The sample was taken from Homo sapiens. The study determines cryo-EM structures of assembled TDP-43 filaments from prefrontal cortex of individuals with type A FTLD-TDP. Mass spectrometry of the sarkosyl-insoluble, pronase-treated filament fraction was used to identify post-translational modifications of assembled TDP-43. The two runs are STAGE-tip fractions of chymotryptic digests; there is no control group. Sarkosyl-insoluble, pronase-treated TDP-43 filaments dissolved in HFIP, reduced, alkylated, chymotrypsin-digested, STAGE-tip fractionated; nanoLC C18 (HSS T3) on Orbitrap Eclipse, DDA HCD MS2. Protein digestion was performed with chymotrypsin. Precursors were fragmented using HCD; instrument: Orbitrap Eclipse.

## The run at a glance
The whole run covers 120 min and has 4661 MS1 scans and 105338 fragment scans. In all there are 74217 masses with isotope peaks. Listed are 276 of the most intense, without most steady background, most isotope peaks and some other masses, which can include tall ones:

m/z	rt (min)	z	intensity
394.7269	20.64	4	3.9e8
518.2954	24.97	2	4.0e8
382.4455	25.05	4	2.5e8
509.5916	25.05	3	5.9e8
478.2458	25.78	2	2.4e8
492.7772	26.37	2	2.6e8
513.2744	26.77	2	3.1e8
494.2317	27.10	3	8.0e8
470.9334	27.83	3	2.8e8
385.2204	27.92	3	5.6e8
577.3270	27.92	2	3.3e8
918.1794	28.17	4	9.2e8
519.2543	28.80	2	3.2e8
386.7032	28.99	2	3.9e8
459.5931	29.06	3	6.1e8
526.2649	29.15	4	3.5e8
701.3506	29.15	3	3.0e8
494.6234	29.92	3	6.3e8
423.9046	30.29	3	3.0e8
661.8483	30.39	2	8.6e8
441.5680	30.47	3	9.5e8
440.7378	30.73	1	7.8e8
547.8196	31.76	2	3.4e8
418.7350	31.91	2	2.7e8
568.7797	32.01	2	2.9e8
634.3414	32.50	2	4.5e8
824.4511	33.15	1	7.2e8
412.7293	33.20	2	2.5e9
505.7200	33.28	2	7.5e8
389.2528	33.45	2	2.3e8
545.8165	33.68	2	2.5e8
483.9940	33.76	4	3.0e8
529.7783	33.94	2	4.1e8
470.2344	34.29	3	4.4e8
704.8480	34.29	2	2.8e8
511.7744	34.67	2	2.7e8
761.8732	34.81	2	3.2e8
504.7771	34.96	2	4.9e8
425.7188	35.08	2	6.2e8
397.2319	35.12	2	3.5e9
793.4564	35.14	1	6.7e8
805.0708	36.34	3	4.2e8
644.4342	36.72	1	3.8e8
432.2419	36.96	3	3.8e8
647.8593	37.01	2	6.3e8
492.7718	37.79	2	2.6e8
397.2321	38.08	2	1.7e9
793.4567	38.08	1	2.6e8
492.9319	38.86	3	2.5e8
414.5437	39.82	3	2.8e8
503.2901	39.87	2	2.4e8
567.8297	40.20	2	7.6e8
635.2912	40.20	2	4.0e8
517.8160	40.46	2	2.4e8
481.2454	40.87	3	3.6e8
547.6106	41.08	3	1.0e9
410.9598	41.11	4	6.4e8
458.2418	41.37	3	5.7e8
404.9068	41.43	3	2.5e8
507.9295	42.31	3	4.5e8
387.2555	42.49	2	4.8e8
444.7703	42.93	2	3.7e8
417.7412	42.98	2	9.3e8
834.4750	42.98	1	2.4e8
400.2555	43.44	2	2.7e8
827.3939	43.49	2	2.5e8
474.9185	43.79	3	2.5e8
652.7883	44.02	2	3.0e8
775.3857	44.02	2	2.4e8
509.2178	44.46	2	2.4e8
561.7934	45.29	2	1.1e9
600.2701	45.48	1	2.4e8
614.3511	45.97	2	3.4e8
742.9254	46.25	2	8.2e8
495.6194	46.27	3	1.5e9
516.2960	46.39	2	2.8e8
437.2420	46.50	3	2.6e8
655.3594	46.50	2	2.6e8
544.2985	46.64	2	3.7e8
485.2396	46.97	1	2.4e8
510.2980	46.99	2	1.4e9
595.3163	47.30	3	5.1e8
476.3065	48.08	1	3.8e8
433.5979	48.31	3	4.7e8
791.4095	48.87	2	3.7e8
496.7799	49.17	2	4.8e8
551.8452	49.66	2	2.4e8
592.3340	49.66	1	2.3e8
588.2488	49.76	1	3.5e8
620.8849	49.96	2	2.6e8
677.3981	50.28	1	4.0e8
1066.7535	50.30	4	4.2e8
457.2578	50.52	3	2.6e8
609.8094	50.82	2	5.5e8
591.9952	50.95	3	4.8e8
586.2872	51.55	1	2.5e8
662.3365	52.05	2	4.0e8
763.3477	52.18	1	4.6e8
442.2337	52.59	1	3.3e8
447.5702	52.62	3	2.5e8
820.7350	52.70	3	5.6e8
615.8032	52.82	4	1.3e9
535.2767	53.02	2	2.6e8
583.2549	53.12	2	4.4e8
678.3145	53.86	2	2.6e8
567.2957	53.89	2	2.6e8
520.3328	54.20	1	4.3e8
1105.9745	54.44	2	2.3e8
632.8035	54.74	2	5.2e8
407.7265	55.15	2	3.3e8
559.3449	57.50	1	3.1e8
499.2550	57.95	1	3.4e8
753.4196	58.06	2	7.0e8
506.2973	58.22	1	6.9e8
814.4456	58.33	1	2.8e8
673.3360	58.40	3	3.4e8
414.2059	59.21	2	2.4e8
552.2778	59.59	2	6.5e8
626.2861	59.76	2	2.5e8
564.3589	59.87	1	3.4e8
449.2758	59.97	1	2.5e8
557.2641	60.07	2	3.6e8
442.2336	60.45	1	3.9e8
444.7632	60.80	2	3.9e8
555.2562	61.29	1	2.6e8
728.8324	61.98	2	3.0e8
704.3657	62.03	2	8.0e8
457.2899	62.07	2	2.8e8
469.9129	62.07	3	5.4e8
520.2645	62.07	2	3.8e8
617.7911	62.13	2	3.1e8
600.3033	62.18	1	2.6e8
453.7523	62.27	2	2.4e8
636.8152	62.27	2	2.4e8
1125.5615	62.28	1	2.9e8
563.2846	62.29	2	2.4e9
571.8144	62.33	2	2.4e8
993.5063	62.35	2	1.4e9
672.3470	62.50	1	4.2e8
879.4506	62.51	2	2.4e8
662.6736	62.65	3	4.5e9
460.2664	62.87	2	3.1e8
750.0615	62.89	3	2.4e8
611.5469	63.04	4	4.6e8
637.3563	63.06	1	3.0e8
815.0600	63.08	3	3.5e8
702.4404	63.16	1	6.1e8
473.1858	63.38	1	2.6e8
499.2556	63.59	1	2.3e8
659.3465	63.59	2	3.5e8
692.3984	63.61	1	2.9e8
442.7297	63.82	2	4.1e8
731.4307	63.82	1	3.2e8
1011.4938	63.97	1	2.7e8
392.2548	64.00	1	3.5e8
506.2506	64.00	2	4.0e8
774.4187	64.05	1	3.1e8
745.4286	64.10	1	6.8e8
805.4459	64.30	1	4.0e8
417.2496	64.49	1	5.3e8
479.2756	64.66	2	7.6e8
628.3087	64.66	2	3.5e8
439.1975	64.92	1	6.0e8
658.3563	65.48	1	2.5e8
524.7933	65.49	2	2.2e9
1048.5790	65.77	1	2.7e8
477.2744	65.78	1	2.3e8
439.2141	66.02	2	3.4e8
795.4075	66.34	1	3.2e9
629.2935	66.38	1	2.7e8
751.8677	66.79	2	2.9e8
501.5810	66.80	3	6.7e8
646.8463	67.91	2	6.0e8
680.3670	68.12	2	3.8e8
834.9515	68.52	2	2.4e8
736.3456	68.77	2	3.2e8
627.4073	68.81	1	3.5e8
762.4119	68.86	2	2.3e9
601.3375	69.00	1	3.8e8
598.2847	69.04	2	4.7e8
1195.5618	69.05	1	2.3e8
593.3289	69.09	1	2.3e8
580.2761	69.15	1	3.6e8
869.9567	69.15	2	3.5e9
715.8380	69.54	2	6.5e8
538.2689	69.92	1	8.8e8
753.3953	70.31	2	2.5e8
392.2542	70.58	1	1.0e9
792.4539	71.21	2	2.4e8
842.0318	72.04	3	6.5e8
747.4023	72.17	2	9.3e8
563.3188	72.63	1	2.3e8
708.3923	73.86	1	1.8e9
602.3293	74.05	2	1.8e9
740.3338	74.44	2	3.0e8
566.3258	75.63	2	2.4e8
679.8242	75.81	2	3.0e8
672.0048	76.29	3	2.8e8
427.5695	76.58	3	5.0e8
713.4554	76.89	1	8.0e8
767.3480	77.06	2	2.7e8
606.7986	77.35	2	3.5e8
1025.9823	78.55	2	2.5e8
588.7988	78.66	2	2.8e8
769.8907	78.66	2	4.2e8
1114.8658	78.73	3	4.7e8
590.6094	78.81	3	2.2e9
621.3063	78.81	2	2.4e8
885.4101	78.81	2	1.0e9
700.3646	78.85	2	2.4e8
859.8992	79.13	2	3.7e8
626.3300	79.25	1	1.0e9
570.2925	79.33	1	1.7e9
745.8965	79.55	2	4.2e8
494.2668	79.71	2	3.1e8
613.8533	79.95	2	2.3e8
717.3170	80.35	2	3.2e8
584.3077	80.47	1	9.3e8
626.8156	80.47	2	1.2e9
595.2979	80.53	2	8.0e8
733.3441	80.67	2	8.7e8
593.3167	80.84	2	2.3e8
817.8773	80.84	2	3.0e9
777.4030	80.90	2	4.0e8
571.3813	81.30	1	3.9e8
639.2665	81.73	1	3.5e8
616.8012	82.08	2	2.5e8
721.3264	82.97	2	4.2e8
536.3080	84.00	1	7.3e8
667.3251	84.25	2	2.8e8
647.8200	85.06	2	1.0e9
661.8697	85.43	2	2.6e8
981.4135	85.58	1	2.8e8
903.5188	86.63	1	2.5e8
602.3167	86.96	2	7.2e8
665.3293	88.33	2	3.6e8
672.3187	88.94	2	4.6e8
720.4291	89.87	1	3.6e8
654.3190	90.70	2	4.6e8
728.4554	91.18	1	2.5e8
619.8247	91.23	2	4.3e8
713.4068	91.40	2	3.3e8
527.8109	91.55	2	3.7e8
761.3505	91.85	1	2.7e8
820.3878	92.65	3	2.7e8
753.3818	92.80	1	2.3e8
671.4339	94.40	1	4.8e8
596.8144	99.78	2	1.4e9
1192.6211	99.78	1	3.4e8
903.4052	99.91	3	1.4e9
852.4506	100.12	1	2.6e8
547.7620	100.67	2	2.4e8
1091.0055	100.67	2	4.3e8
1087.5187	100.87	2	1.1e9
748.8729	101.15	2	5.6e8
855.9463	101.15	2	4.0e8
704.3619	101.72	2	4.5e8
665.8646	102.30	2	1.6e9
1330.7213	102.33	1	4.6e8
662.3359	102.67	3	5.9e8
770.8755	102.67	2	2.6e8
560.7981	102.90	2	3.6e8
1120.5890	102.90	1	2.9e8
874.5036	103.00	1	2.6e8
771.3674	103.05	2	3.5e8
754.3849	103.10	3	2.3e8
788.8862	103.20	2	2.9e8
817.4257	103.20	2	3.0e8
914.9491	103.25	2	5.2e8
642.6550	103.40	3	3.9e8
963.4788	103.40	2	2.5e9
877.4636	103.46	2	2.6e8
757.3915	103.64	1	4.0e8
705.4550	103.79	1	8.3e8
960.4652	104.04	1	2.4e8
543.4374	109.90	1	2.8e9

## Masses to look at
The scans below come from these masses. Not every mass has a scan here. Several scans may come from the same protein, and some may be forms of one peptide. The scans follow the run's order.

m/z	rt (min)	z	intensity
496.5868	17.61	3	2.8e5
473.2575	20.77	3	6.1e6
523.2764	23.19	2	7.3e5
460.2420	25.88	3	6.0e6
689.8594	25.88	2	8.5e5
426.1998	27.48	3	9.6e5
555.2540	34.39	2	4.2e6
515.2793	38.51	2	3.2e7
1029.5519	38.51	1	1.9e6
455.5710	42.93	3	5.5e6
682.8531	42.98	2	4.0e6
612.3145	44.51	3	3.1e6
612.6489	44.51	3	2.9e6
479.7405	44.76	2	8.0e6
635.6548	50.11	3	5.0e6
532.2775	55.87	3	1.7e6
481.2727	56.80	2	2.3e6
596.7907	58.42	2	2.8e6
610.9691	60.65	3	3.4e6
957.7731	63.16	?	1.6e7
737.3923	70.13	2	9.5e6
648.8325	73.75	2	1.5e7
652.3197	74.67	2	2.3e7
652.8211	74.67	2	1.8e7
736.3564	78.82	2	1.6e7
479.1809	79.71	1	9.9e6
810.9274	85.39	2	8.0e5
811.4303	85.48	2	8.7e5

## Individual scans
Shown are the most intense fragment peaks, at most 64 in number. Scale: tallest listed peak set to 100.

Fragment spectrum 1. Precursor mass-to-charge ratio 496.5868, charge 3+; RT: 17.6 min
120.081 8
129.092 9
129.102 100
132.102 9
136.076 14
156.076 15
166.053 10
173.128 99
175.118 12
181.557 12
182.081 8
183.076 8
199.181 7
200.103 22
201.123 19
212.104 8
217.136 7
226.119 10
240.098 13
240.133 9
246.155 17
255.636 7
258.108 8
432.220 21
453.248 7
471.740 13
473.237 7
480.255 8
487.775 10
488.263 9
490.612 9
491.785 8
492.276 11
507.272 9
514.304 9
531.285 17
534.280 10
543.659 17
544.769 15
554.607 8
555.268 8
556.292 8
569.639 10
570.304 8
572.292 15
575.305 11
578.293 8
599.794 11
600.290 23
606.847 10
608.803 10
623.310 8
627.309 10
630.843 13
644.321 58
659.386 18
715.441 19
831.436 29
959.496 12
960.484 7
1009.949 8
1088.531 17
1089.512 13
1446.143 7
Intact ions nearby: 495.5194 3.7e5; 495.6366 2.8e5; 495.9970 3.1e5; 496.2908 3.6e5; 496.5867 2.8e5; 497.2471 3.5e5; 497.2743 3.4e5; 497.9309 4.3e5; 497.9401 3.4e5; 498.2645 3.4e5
Potential peptides:
1) SIAQEQGDKVGEAR	99%
Marked peaks:
173.128 a2
175.118 y1
200.103 int(AQ)
201.123 b2
240.098 int(QE-H2O)
246.155 y2
258.108 int(QE)
432.220 y4
471.740 y9-NH3(2+)
480.255 y9(2+)
531.285 y5
544.769 y10(2+)
599.794 y11-H2O(2+)
600.290 y11-NH3(2+)
608.803 y11(2+)
644.321 y12(2+)
659.386 y6
831.436 y8
959.496 y9
1088.531 y10

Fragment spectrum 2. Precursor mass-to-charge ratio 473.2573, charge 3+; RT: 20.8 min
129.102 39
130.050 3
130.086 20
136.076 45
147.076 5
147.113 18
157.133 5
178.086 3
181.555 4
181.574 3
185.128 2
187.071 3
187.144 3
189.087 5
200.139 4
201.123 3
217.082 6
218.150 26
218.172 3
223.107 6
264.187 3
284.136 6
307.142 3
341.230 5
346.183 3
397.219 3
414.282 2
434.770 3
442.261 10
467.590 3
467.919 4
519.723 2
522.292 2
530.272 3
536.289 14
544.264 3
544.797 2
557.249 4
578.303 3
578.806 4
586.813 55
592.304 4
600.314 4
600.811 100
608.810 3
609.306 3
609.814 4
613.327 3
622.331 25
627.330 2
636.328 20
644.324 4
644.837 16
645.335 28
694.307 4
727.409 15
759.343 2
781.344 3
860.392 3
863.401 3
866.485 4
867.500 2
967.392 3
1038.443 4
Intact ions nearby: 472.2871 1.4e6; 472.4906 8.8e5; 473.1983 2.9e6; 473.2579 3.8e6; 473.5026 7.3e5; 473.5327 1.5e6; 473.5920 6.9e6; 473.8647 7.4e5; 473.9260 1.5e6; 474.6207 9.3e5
Potential peptides:
1) LARTIGDRMGEAK	99%
Marked peaks:
129.102 y1-H2O
130.086 y1-NH3
147.113 y1
157.133 a2
185.128 b2
187.071 int(GE)
200.139 y2-H2O
201.123 y2-NH3
218.150 y2
341.230 b3
346.183 y6(2+)
442.261 b8(2+)
536.289 b10(2+)
600.811 b11(2+)
608.810 y11-NH3(2+)
627.330 b12-H2O(2+)
636.328 b12(2+)
644.324 y12-NH3(2+)
727.409 b7
863.401 y8
866.485 b8-NH3

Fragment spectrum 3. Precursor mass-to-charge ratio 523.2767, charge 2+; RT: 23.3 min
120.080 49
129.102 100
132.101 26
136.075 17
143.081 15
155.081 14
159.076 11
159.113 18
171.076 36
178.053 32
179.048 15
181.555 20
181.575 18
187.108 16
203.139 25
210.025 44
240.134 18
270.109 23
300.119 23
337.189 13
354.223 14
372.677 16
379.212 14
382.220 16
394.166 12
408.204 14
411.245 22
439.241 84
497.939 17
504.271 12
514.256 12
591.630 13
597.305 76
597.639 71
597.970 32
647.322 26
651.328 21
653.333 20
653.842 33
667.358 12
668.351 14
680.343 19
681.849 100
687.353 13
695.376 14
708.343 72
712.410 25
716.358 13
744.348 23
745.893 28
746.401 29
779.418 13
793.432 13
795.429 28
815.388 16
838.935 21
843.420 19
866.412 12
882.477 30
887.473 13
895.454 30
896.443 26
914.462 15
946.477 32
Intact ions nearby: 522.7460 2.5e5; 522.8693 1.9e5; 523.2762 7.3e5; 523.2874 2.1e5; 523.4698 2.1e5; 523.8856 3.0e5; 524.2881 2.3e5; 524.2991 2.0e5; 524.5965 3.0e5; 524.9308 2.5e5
Potential peptides:
1) VSM(ox)GRPAQAL	90%
Marked peaks:
132.101 y1
159.113 a2
187.108 b2
203.139 y2
695.376 y7-NH3
712.410 y7
779.418 b8-CH4SO
843.420 b8
882.477 y9-CH4SO
896.443 b9-H2O
946.477 y9

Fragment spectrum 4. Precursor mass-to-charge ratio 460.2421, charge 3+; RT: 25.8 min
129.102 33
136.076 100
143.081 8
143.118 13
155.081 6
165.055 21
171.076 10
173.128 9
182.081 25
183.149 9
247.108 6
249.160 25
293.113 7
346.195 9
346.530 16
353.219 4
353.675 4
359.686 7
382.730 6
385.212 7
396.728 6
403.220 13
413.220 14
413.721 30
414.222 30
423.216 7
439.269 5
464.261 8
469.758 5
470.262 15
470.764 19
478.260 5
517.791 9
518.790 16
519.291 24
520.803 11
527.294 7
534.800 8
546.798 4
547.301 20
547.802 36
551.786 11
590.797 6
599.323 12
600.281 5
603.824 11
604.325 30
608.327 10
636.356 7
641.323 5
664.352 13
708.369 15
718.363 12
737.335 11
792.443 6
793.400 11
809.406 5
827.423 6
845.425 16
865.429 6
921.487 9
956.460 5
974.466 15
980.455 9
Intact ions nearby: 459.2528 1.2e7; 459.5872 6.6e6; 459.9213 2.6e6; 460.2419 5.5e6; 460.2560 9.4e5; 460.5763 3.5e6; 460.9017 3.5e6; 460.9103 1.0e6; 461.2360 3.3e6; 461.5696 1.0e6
Potential peptides:
1) YLKEHGRALEY	99%
Marked peaks:
136.076 Y immonium
182.081 y1
249.160 a2
293.113 y2-H2O
423.216 y7(2+)
478.260 b8(2+)
534.800 b9(2+)
551.786 y9(2+)
599.323 b10(2+)
608.327 y10(2+)
708.369 y6
845.425 y7
956.460 y8-H2O
974.466 y8

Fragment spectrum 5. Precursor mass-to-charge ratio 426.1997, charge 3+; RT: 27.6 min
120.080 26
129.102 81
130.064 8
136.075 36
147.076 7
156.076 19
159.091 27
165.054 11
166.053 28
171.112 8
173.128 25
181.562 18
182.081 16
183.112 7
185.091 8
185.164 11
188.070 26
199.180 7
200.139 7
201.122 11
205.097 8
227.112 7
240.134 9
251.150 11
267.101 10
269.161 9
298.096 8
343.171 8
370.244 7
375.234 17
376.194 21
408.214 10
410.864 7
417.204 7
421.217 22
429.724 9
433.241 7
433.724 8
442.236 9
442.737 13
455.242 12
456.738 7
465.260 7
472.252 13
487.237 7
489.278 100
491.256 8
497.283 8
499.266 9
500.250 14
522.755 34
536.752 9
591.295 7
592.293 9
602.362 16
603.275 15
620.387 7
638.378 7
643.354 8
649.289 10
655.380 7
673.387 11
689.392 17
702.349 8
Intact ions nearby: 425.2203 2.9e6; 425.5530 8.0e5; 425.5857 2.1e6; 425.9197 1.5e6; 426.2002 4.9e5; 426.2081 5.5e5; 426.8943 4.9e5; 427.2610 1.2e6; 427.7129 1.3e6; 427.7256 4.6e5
Potential peptides:
1) ADRVGEGRAC(cam)W	90%
Marked peaks:
159.091 W immonium
205.097 y1
343.171 b3
421.217 b8(2+)
442.236 b4
456.738 b9(2+)
499.266 b5
536.752 b10(2+)
603.275 y10(2+)
649.289 y5

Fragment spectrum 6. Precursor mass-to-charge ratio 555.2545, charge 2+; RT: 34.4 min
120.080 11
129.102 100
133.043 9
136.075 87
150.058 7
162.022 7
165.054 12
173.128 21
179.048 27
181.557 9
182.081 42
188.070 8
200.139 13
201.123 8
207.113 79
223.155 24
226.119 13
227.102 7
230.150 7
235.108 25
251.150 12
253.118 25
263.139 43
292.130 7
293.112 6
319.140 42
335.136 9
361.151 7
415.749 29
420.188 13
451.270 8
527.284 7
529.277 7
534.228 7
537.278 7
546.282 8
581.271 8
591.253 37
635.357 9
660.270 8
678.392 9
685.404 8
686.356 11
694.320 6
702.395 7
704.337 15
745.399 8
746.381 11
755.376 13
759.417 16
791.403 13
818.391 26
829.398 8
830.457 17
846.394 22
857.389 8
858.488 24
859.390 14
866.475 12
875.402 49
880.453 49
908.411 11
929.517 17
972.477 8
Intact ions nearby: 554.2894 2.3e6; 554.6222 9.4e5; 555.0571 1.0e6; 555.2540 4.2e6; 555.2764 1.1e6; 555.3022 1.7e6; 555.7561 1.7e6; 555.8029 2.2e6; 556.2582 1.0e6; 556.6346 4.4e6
Potential peptides:
1) AYGNLGNTHY	99%
Marked peaks:
136.075 Y immonium
182.081 y1
207.113 a2
235.108 b2
292.130 b3
319.140 y2
335.136 int(YGN)
420.188 y3
534.228 y4
591.253 y5
704.337 y6
857.389 y8-H2O
875.402 y8

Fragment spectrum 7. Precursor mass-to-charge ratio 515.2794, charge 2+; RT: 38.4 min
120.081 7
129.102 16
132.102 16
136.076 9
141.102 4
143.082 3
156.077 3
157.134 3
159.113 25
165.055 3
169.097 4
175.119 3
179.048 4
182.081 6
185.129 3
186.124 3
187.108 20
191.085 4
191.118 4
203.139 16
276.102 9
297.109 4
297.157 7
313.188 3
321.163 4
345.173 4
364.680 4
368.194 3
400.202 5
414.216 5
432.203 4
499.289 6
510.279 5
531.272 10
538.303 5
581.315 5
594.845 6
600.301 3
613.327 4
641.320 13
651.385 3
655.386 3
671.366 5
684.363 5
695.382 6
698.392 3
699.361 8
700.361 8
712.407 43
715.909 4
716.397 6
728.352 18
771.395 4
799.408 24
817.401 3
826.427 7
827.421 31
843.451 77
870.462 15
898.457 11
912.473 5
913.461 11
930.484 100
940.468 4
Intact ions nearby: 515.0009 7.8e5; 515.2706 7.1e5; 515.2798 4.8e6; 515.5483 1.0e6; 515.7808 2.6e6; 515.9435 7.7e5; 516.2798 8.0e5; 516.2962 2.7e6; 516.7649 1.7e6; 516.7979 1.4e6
Relative to scan 3, this peptide measures about 15.99 Da lighter. Recurring here: that scan's b2, y1, y2 and y7. Shifted by that mass: that scan's b8 to 827.421, y9 to 930.484.
Potential peptides:
1) VSMGRPAQAL	99%
Marked peaks:
132.102 y1
159.113 a2
169.097 b2-H2O
185.129 y2-H2O
187.108 b2
203.139 y2
276.102 int(SMG)
297.157 int(PAQ)
313.188 y3-H2O
345.173 int(MGR)
368.194 int(PAQA)
414.216 b8(2+)
432.203 int(SMGR)
499.289 y5
531.272 b5
655.386 y6
671.366 a7
695.382 y7-NH3
699.361 b7
712.407 y7
826.427 y8-NH3
827.421 b8
843.451 y8
870.462 a9
898.457 b9
912.473 y9-H2O
913.461 y9-NH3
930.484 y9

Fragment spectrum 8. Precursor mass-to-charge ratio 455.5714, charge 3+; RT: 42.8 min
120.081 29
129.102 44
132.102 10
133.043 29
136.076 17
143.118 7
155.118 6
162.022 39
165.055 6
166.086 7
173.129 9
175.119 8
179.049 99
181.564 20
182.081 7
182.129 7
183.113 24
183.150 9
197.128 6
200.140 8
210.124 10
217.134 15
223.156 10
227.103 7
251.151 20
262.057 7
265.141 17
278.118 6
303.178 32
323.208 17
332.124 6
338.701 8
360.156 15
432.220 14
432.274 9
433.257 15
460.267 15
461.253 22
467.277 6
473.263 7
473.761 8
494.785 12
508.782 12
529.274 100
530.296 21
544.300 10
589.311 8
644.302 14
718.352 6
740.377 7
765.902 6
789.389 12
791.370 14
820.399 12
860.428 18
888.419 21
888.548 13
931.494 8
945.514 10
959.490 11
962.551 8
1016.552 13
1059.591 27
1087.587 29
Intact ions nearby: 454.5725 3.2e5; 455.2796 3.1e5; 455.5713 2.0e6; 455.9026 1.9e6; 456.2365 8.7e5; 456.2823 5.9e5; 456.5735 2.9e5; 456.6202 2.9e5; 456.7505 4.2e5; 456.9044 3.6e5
Potential peptides:
1) KVLGRFDEAAVC(cam)	90%
Marked peaks:
120.081 F immonium
133.043 C(cam) immonium
179.049 y1
278.118 y2
473.263 b8(2+)
473.761 b8(2+) isotope
508.782 b9(2+)
544.300 b10(2+)
945.514 b8
1016.552 b9
1059.591 a10
1087.587 b10

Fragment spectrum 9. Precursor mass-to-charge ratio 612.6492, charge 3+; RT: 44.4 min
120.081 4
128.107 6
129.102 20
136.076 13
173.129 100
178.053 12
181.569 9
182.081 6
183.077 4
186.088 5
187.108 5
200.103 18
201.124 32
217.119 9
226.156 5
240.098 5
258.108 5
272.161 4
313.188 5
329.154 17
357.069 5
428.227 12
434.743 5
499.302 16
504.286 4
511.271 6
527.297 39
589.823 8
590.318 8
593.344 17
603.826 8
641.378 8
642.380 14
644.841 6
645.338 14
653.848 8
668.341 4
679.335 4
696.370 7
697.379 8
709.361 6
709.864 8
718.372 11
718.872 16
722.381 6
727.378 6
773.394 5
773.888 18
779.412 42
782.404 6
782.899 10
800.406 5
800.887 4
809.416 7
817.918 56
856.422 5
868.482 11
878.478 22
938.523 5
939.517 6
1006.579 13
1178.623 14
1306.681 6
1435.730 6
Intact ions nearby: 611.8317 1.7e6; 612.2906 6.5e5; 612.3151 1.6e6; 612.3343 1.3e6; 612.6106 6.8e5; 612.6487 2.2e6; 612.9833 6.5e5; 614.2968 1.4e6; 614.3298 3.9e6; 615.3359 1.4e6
Potential peptides:
1) SIAQEQGDKVGEARALY isolated at M+1	99%
Marked peaks:
136.076 Y immonium
173.129 a2
182.081 y1
186.088 int(QG)
200.103 int(AQ)
201.124 b2
240.098 int(QE-H2O)
258.108 int(QE)
272.161 b3
313.188 int(IAQ)
428.227 int(EARA)
589.823 y11(2+)
593.344 y5
644.841 y12-H2O(2+)
645.338 y12-NH3(2+)
653.848 y12(2+)
709.361 y13-H2O(2+)
709.864 y13-NH3(2+)
718.372 y13(2+)
718.872 y13(2+) isotope
722.381 y6
773.394 y14-H2O(2+)
773.888 y14-NH3(2+)
779.412 y7
782.404 y14(2+)
782.899 y14(2+) isotope
809.416 y15-NH3(2+)
817.918 y15(2+)
878.478 y8
1006.579 y9
1178.623 y11
1306.681 y12
1435.730 y13

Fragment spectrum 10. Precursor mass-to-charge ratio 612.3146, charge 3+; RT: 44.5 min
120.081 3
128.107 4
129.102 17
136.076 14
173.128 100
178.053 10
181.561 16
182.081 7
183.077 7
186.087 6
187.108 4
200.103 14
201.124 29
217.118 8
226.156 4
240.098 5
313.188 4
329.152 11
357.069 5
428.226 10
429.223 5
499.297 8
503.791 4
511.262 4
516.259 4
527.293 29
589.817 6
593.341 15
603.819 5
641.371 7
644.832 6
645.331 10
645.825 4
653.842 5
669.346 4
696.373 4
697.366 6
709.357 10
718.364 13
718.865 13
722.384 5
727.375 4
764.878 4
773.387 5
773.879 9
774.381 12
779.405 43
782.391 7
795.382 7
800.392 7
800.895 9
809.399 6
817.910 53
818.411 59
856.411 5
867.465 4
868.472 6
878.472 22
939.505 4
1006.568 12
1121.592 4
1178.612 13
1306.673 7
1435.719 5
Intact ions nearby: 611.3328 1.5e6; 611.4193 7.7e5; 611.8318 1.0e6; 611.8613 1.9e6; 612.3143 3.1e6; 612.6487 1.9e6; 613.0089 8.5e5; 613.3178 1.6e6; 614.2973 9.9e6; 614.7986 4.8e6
Against scan 1, the neutral mass is about 347.18 Da heavier. The peaks in common include that scan's b2. Moved by the same mass: scan 1's y2 to 593.341 (y5 here), y4 to 779.405 (y7 here), y5 to 878.472 (y8 here), y6 to 1006.568 (y9 here), y8 to 1178.612 (y11 here).
Potential peptides:
1) SIAQEQGDKVGEARALY	99%
Marked peaks:
136.076 Y immonium
173.128 a2
182.081 y1
186.087 int(QG)
200.103 int(AQ)
201.124 b2
313.188 int(IAQ)
428.226 int(EARA)
503.791 y9(2+)
589.817 y11(2+)
593.341 y5
644.832 y12-H2O(2+)
645.331 y12-NH3(2+)
653.842 y12(2+)
709.357 y13-H2O(2+)
718.364 y13(2+)
718.865 y13(2+) isotope
722.384 y6
773.387 y14-H2O(2+)
773.879 y14-NH3(2+)
774.381 y14-NH3(2+) isotope
779.405 y7
782.391 y14(2+)
809.399 y15-NH3(2+)
817.910 y15(2+)
818.411 y15(2+) isotope
878.472 y8
1006.568 y9
1121.592 y10
1178.612 y11
1306.673 y12
1435.719 y13

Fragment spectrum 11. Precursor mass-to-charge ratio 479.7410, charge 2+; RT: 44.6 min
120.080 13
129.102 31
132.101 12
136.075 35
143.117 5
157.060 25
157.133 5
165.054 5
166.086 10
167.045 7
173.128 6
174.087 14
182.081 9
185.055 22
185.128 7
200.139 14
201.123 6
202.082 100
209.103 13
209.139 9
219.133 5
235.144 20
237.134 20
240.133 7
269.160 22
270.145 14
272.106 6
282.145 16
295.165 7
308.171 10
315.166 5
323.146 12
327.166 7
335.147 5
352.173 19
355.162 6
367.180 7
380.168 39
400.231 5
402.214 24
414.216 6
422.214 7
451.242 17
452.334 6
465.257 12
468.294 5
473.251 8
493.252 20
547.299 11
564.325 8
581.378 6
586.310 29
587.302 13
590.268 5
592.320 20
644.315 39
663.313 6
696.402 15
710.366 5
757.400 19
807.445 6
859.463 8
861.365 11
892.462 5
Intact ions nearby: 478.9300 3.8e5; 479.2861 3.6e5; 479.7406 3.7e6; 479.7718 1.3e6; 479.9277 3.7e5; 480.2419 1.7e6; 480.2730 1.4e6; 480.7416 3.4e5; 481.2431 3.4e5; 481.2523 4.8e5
Potential peptides:
1) SNLGNAHVF	99%
Marked peaks:
120.080 F immonium
166.086 y1
174.087 a2
185.055 b2-NH3
202.082 b2
308.171 int(AHV)
315.166 b3
323.146 int(NAH)
355.162 b4-NH3
380.168 int(GNAH)
402.214 y3
422.214 int(NAHV)
473.251 y4
644.315 y6
757.400 y7
Looks chimeric with: VYDIAKHL/2 at m/z 479.77, with y1 132.101, y2 269.160, y4 468.294, y5 581.378, y6 696.402, y7 859.463

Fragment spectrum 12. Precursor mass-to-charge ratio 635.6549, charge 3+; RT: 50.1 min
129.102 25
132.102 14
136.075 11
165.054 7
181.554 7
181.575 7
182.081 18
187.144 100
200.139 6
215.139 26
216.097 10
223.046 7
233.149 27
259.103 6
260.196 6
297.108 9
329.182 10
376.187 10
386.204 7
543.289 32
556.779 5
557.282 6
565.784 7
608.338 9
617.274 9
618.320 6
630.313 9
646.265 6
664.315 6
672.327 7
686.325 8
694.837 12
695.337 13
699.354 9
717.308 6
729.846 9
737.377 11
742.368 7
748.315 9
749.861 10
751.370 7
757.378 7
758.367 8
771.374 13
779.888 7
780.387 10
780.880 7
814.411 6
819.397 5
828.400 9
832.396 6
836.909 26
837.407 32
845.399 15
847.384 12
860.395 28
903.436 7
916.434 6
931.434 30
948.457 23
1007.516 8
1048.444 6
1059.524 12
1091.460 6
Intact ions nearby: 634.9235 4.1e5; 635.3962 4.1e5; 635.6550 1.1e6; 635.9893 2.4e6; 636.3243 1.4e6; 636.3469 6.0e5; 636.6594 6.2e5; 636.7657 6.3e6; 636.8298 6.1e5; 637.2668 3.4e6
Potential peptides:
1) TIGDRMGEAKASGNLGNTL	99%
Marked peaks:
132.102 y1
187.144 a2
200.139 int(AK)
215.139 b2
216.097 int(NT)
233.149 y2
259.103 int(SGN)
329.182 y3-H2O
386.204 y4-H2O
543.289 b5
556.779 b11-H2O(2+)
557.282 b11-H2O(2+) isotope
565.784 b11(2+)
686.325 b14-NH3(2+)
694.837 b14(2+)
695.337 b14(2+) isotope
742.368 b15-H2O(2+)
751.370 b15(2+)
757.378 y8-H2O
758.367 y8-NH3
771.374 b16-NH3(2+)
779.888 b16(2+)
780.387 b16(2+) isotope
828.400 b17-NH3(2+)
832.396 a8
836.909 b17(2+)
837.407 y17-NH3(2+)
860.395 b8
903.436 a9
931.434 b9
1059.524 b10

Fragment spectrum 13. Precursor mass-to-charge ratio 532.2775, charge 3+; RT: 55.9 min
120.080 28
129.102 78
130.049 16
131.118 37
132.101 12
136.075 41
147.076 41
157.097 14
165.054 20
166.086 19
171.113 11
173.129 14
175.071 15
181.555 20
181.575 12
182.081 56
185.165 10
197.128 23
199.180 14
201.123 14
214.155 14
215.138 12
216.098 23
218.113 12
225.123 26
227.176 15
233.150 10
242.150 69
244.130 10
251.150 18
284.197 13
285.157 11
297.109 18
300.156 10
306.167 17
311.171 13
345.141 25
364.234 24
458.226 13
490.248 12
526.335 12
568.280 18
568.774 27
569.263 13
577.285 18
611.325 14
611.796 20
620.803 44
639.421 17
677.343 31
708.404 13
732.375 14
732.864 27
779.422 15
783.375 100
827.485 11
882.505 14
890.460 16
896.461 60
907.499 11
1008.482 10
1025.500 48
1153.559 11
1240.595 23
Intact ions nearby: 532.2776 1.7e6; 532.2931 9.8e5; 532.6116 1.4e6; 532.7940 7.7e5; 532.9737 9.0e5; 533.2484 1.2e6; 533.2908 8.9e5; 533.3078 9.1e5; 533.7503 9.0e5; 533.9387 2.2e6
Potential peptides:
1) LQISQEIGDRHGEL	99%
Marked peaks:
132.101 y1
171.113 int(IG)
173.129 int(IS-CO)
201.123 int(IS)
214.155 a2
216.098 int(SQ)
225.123 b2-NH3
242.150 b2
300.156 y3-H2O
306.167 y5(2+)
345.141 int(SQE)
458.226 int(ISQE)
568.280 y10-H2O(2+)
568.774 y10-NH3(2+)
577.285 y10(2+)
611.325 y5
611.796 y11-H2O(2+)
620.803 y11(2+)
677.343 y12(2+)
732.375 b13(2+)
732.864 y13-NH3(2+)
783.375 y7
896.461 y8
1008.482 y9-NH3
1025.500 y9
1153.559 y10
1240.595 y11

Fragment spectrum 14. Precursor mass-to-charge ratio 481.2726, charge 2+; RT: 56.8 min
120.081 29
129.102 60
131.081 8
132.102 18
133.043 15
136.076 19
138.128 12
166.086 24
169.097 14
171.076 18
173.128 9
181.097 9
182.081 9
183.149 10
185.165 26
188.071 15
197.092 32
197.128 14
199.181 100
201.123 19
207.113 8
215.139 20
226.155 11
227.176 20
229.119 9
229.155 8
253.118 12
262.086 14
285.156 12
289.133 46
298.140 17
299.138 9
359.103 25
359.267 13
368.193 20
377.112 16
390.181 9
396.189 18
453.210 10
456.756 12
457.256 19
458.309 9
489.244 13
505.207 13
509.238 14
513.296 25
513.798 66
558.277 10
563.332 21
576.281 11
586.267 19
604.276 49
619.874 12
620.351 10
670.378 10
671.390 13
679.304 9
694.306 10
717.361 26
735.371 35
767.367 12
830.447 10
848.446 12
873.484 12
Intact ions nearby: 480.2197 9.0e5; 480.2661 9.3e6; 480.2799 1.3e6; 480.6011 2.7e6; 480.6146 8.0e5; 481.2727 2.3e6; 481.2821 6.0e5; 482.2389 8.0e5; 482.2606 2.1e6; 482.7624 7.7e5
Potential peptides:
1) LLDTC(cam)KVL	75%
2) LLDC(cam)TVKI	10%
Different peptides fit this precursor.
Marked peaks, taking the likeliest candidate:
132.102 y1
133.043 C(cam) immonium
199.181 a2
227.176 b2
359.103 int(DTC(cam)-H2O)
359.267 y3
368.193 y6(2+)
377.112 int(DTC(cam))
390.181 int(TC(cam)K)
505.207 int(DTC(cam)K)
620.351 y5
717.361 y6-H2O
735.371 y6
830.447 b7
848.446 y7

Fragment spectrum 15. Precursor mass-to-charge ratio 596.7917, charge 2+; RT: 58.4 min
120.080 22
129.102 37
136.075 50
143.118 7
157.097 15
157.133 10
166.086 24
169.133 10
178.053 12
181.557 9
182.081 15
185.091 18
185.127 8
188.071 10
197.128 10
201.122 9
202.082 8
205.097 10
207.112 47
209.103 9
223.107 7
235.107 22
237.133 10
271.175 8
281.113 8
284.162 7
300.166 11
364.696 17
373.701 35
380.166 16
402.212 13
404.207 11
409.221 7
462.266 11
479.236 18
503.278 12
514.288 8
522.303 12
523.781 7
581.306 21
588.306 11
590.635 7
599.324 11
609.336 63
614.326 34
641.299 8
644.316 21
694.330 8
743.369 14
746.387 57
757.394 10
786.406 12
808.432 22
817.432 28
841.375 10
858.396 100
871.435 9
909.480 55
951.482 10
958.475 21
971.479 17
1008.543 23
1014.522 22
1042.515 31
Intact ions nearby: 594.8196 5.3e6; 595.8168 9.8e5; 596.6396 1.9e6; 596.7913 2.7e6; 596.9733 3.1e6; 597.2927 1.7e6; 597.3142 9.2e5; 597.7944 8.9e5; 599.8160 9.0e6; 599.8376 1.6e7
Relative to scan 11, the neutral mass is about 234.10 Da heavier. Shared peaks include that scan's y1, y3, y6 and y7.
Potential peptides:
1) AYSNLGNAHVF	95%
Marked peaks:
120.080 F immonium
136.075 Y immonium
166.086 y1
207.112 a2
235.107 b2
402.212 y3
644.316 y6
757.394 y7
871.435 y8
958.475 y9

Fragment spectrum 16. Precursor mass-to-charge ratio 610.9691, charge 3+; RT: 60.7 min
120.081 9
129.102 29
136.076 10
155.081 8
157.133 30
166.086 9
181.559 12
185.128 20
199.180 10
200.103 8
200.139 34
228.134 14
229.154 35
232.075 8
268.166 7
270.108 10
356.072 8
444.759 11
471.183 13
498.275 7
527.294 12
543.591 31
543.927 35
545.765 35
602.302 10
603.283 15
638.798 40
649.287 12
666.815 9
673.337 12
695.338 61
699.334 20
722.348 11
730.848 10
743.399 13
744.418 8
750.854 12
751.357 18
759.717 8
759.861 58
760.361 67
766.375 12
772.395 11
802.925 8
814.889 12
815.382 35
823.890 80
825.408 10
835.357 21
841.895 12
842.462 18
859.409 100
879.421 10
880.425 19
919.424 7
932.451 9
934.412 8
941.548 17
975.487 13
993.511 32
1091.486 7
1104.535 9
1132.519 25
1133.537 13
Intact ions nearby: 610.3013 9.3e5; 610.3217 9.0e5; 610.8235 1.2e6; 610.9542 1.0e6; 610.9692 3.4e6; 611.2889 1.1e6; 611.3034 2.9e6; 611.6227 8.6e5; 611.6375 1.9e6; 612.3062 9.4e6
Potential peptides:
1) IAQELADRVGEGRAC(cam)W	99%
Marked peaks:
157.133 a2
185.128 b2
200.103 int(AQ)
232.075 int(AC(cam))
527.294 b10(2+)
545.765 y9(2+)
603.283 y10(2+)
638.798 y11(2+)
649.287 y5
695.338 y12(2+)
750.854 y13-H2O(2+)
751.357 y13-NH3(2+)
759.861 y13(2+)
760.361 y13(2+) isotope
814.889 y14-H2O(2+)
815.382 y14-NH3(2+)
823.890 y14(2+)
835.357 y7
859.409 y15(2+)
934.412 y8

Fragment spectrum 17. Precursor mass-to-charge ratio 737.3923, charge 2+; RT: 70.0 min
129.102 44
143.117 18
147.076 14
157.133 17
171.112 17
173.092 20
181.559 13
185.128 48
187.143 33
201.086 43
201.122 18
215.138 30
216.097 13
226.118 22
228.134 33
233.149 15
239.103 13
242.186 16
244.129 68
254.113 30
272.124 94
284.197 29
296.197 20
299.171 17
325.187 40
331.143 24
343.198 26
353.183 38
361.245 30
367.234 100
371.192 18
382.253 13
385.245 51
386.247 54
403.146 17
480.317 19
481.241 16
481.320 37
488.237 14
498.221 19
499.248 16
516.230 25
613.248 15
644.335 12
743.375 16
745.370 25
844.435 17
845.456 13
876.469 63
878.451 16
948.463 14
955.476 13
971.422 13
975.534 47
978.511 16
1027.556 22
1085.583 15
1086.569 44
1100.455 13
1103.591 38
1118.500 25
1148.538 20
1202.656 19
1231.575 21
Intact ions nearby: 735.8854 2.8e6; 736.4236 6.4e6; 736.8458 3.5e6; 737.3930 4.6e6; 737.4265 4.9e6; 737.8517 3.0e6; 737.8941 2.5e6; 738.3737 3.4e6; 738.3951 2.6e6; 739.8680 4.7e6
Potential peptides:
1) EAAVQVGTEDLKTL	99%
Marked peaks:
173.092 a2
201.086 b2
215.138 y2-H2O
233.149 y2
244.129 a3
254.113 b3-H2O
272.124 b3
299.171 int(AVQ)
343.198 a4
353.183 b4-H2O
361.245 y3
371.192 b4
403.146 int(GTED)
481.241 b5-H2O
499.248 b5
876.469 y8
975.534 y9
1085.583 y10-H2O
1086.569 y10-NH3
1103.591 y10
1202.656 y11

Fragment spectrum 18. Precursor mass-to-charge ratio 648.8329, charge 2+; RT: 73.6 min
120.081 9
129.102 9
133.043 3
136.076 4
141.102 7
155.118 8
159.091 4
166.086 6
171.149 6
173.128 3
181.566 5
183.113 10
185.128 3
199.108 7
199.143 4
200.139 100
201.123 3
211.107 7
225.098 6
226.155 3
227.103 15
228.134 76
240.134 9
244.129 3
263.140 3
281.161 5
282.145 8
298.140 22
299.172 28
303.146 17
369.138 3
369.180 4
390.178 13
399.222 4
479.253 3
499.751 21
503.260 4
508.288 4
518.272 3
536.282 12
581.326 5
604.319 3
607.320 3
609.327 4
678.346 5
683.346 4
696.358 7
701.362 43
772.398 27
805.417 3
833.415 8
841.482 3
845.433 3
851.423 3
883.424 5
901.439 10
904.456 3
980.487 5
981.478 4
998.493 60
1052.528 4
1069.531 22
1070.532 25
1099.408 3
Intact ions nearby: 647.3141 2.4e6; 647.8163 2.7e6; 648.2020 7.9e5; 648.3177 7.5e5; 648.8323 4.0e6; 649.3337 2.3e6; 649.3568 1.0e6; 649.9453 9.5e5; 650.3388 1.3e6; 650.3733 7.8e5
Potential peptides:
1) NIAPEAPTLSHF	99%
Marked peaks:
120.081 F immonium
166.086 y1
173.128 int(LS-CO)
183.113 int(LS-H2O)
185.128 int(IA)
199.108 int(PT)
200.139 a2
201.123 int(LS)
211.107 b2-NH3
225.098 int(SH)
227.103 int(PE)
228.134 b2
281.161 b3-H2O
282.145 b3-NH3
298.140 int(APE)
299.172 b3
303.146 y2
369.180 int(APEA)
390.178 y3
399.222 int(PTLS)
499.751 y9(2+)
503.260 y4
536.282 int(PTLSH)
609.327 int(PEAPTL)
683.346 y6-H2O
701.362 y6
772.398 y7
883.424 y8-H2O
901.439 y8
980.487 y9-H2O
998.493 y9
1069.531 y10
1070.532 y10 isotope

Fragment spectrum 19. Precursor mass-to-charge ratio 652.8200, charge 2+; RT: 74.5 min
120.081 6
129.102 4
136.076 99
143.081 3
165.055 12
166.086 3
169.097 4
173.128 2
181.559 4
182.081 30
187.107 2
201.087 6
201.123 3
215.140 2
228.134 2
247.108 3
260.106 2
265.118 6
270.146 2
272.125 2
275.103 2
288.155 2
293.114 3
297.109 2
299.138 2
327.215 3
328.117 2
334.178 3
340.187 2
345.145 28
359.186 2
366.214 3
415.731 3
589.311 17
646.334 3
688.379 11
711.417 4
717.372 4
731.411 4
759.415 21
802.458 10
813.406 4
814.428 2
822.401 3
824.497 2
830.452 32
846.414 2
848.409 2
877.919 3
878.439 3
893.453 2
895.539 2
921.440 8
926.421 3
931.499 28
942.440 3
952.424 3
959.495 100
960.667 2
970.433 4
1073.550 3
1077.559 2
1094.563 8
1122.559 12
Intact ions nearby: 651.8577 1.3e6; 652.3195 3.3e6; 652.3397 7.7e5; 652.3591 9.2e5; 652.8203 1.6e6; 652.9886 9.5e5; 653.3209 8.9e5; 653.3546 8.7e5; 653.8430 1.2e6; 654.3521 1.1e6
Potential peptides:
1) LGRFDVAAEYY isolated at M+1	99%
Marked peaks:
120.081 F immonium
136.076 Y immonium
143.081 int(AA)
182.081 y1
201.087 int(AE)
265.118 int(EY-CO)
272.125 int(AAE)
275.103 int(EY-H2O)
293.114 int(EY)
327.215 b3
345.145 y2
415.731 b8(2+)
589.311 b5
688.379 b6
759.415 b7
802.458 a8
830.452 b8
931.499 a9
959.495 b9
1094.563 a10
1122.559 b10

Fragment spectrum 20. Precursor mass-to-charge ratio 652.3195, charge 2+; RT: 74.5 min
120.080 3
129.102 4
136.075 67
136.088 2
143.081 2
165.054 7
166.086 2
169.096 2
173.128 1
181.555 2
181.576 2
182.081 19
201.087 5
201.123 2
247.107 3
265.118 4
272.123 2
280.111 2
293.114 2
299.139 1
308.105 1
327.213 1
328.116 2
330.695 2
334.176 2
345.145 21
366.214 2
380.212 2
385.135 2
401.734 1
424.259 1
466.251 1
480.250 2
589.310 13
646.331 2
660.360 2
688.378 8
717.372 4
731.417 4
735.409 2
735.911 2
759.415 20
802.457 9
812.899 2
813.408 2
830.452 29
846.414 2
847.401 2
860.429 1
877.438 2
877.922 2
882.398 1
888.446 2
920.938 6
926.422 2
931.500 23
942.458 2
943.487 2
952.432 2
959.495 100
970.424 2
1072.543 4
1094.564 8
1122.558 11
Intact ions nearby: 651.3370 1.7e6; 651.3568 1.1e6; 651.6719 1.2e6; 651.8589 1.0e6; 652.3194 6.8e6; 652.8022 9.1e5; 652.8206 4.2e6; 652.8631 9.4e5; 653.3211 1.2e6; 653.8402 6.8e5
Potential peptides:
1) LGRFDVAAEYY	99%
Marked peaks:
120.080 F immonium
136.075 Y immonium
143.081 int(AA)
182.081 y1
201.087 int(AE)
265.118 int(EY-CO)
272.123 int(AAE)
293.114 int(EY)
327.213 b3
345.145 y2
380.212 b7(2+)
480.250 b9(2+)
589.310 b5
688.378 b6
731.417 a7
759.415 b7
802.457 a8
830.452 b8
931.500 a9
959.495 b9
1094.564 a10
1122.558 b10

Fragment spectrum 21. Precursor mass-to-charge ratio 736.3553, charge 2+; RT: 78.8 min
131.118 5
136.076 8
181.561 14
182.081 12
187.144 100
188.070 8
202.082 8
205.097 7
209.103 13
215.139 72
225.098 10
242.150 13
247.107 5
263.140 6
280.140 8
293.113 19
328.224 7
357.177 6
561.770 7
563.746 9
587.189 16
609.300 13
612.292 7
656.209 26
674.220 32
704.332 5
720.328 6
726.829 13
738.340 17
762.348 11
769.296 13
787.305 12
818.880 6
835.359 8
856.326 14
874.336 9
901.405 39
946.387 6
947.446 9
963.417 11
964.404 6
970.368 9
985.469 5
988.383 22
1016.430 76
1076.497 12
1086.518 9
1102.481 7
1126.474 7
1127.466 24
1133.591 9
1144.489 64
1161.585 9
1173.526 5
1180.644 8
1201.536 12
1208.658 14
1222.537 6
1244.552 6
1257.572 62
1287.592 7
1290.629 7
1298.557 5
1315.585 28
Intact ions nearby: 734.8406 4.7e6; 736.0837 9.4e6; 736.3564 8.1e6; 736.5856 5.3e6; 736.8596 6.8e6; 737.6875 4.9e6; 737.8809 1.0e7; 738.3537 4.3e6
Potential peptides:
1) TLLQDYERAAEY	99%
Marked peaks:
136.076 Y immonium
182.081 y1
187.144 a2
215.139 b2
242.150 int(LQ)
293.113 y2-H2O
328.224 b3
357.177 int(LQD)
563.746 y9-H2O(2+)
609.300 y5
720.328 y6-H2O
738.340 y6
901.405 y7
1016.430 y8
1126.474 y9-H2O
1127.466 y9-NH3
1133.591 a10
1144.489 y9
1161.585 b10
1257.572 y10
1290.629 b11

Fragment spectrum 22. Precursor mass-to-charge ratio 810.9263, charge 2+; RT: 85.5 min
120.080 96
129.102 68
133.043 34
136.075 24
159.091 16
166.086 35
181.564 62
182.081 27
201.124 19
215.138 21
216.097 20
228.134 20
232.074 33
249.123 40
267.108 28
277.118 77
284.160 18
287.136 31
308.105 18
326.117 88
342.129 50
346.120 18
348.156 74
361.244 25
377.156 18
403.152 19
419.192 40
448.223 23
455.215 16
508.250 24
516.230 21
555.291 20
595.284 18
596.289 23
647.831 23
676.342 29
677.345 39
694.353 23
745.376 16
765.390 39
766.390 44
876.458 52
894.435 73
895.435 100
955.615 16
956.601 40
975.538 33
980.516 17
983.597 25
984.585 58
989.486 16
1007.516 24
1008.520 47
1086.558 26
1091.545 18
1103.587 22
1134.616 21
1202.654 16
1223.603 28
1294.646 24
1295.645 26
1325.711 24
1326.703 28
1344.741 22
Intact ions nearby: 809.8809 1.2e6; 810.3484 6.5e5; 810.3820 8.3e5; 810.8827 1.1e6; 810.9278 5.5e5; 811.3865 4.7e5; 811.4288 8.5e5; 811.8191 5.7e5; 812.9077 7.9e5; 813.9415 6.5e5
Against scan 17, this peptide measures about 147.07 Da heavier. Recurring here: that scan's y3, y8, y9, y10 and y11. Shifted by that mass: scan 17's b2 to 348.156 (b3 here), b3 to 419.192 (b4 here).
Potential peptides:
1) FEAAVQVGTEDLKTL	99%
Marked peaks:
120.080 F immonium
215.138 y2-H2O
249.123 a2
277.118 b2
348.156 b3
361.244 y3
419.192 b4
745.376 b7
876.458 y8
975.538 y9
1086.558 y10-NH3
1103.587 y10
1202.654 y11
1326.703 y13-H2O
1344.741 y13
Looks chimeric with: HEQLSVAEITNAC(cam)F/2 at m/z 809.88, with y1 166.086, b2 267.108, y2 326.117, b4 508.250, b5 595.284, b6 694.353, b7 765.390, b8 894.435, b9 1007.516

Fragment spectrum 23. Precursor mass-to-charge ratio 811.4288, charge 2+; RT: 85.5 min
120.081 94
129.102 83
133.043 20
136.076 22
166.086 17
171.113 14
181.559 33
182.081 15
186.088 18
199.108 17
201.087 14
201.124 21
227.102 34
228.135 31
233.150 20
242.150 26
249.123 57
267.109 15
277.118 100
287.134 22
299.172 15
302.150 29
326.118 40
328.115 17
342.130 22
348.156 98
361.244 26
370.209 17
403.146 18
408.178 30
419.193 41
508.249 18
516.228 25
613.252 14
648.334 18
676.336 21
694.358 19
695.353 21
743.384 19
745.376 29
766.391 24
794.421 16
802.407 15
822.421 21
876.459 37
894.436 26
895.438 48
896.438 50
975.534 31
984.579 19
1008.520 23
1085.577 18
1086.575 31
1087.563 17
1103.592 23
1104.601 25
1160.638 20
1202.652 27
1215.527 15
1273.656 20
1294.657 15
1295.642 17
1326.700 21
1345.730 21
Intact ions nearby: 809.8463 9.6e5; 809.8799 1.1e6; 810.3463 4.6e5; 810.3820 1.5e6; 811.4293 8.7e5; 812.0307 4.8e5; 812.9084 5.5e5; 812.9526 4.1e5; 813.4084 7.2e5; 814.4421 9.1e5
Potential peptides:
1) FEAAVQVGTEDLKTL isolated at M+1	99%
Marked peaks:
120.081 F immonium
233.150 y2
242.150 int(AAV)
249.123 a2
277.118 b2
299.172 int(AVQ)
348.156 b3
361.244 y3
370.209 int(AAVQ)
403.146 int(GTED)
419.193 b4
745.376 b7
802.407 b8
876.459 y8
975.534 y9
1085.577 y10-H2O
1086.575 y10-NH3
1103.592 y10
1104.601 y10 isotope
1202.652 y11

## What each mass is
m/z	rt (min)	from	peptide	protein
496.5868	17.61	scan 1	SIAQEQGDKVGEAR	GPSM1
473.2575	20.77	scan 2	LARTIGDRMGEAK	GPSM1
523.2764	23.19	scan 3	VSM(ox)GRPAQAL	GPSM1
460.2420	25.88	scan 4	YLKEHGRALEY	GPSM1
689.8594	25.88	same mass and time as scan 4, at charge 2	YLKEHGRALEY	GPSM1
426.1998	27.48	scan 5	ADRVGEGRAC(cam)W	GPSM1
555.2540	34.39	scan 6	AYGNLGNTHY	GPSM1
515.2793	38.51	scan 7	VSMGRPAQAL	GPSM1
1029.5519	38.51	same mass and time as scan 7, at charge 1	VSMGRPAQAL	GPSM1
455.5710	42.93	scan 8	KVLGRFDEAAVC(cam)	GPSM1
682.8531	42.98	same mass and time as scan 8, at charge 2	KVLGRFDEAAVC(cam)	GPSM1
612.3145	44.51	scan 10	SIAQEQGDKVGEARALY	GPSM1
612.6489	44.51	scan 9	SIAQEQGDKVGEARALY isolated at M+1	GPSM1
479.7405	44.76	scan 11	SNLGNAHVF	GPSM1
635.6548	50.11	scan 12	TIGDRMGEAKASGNLGNTL	GPSM1
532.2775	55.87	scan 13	LQISQEIGDRHGEL	GPSM1
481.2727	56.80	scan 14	LLDTC(cam)KVL (uncertain)	UBA3, if the peptide is right
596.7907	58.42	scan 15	AYSNLGNAHVF	GPSM1
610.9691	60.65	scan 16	IAQELADRVGEGRAC(cam)W	GPSM1
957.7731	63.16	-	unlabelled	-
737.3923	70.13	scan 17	EAAVQVGTEDLKTL	GPSM1 (or a close relative)
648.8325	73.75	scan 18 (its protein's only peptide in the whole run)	NIAPEAPTLSHF	ELMOD1 (rests on one peptide)
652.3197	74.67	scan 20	LGRFDVAAEYY	GPSM1
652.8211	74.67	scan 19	LGRFDVAAEYY isolated at M+1	GPSM1
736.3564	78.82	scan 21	TLLQDYERAAEY	GPSM1
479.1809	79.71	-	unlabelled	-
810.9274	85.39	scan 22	FEAAVQVGTEDLKTL	GPSM1 (or a close relative)
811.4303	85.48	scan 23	FEAAVQVGTEDLKTL isolated at M+1	GPSM1 (or a close relative)

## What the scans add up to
- Scans 1, 2, 3, 4, 5, 6, 7, 8, 9, 10, 11, 12, 13, 15, 16, 17, 19, 20, 21, 22 and 23: 17 peptides of G-protein-signaling modulator 1 (GPSM1, Q86YR5). These scans cover residues 51-65, 78-88, 95-128, 134-150, 211-220, 251-272, 300-311, 318-333, 340-349 and 356-369 of its 675 residues. 2 of the peptides could also come from a close relative.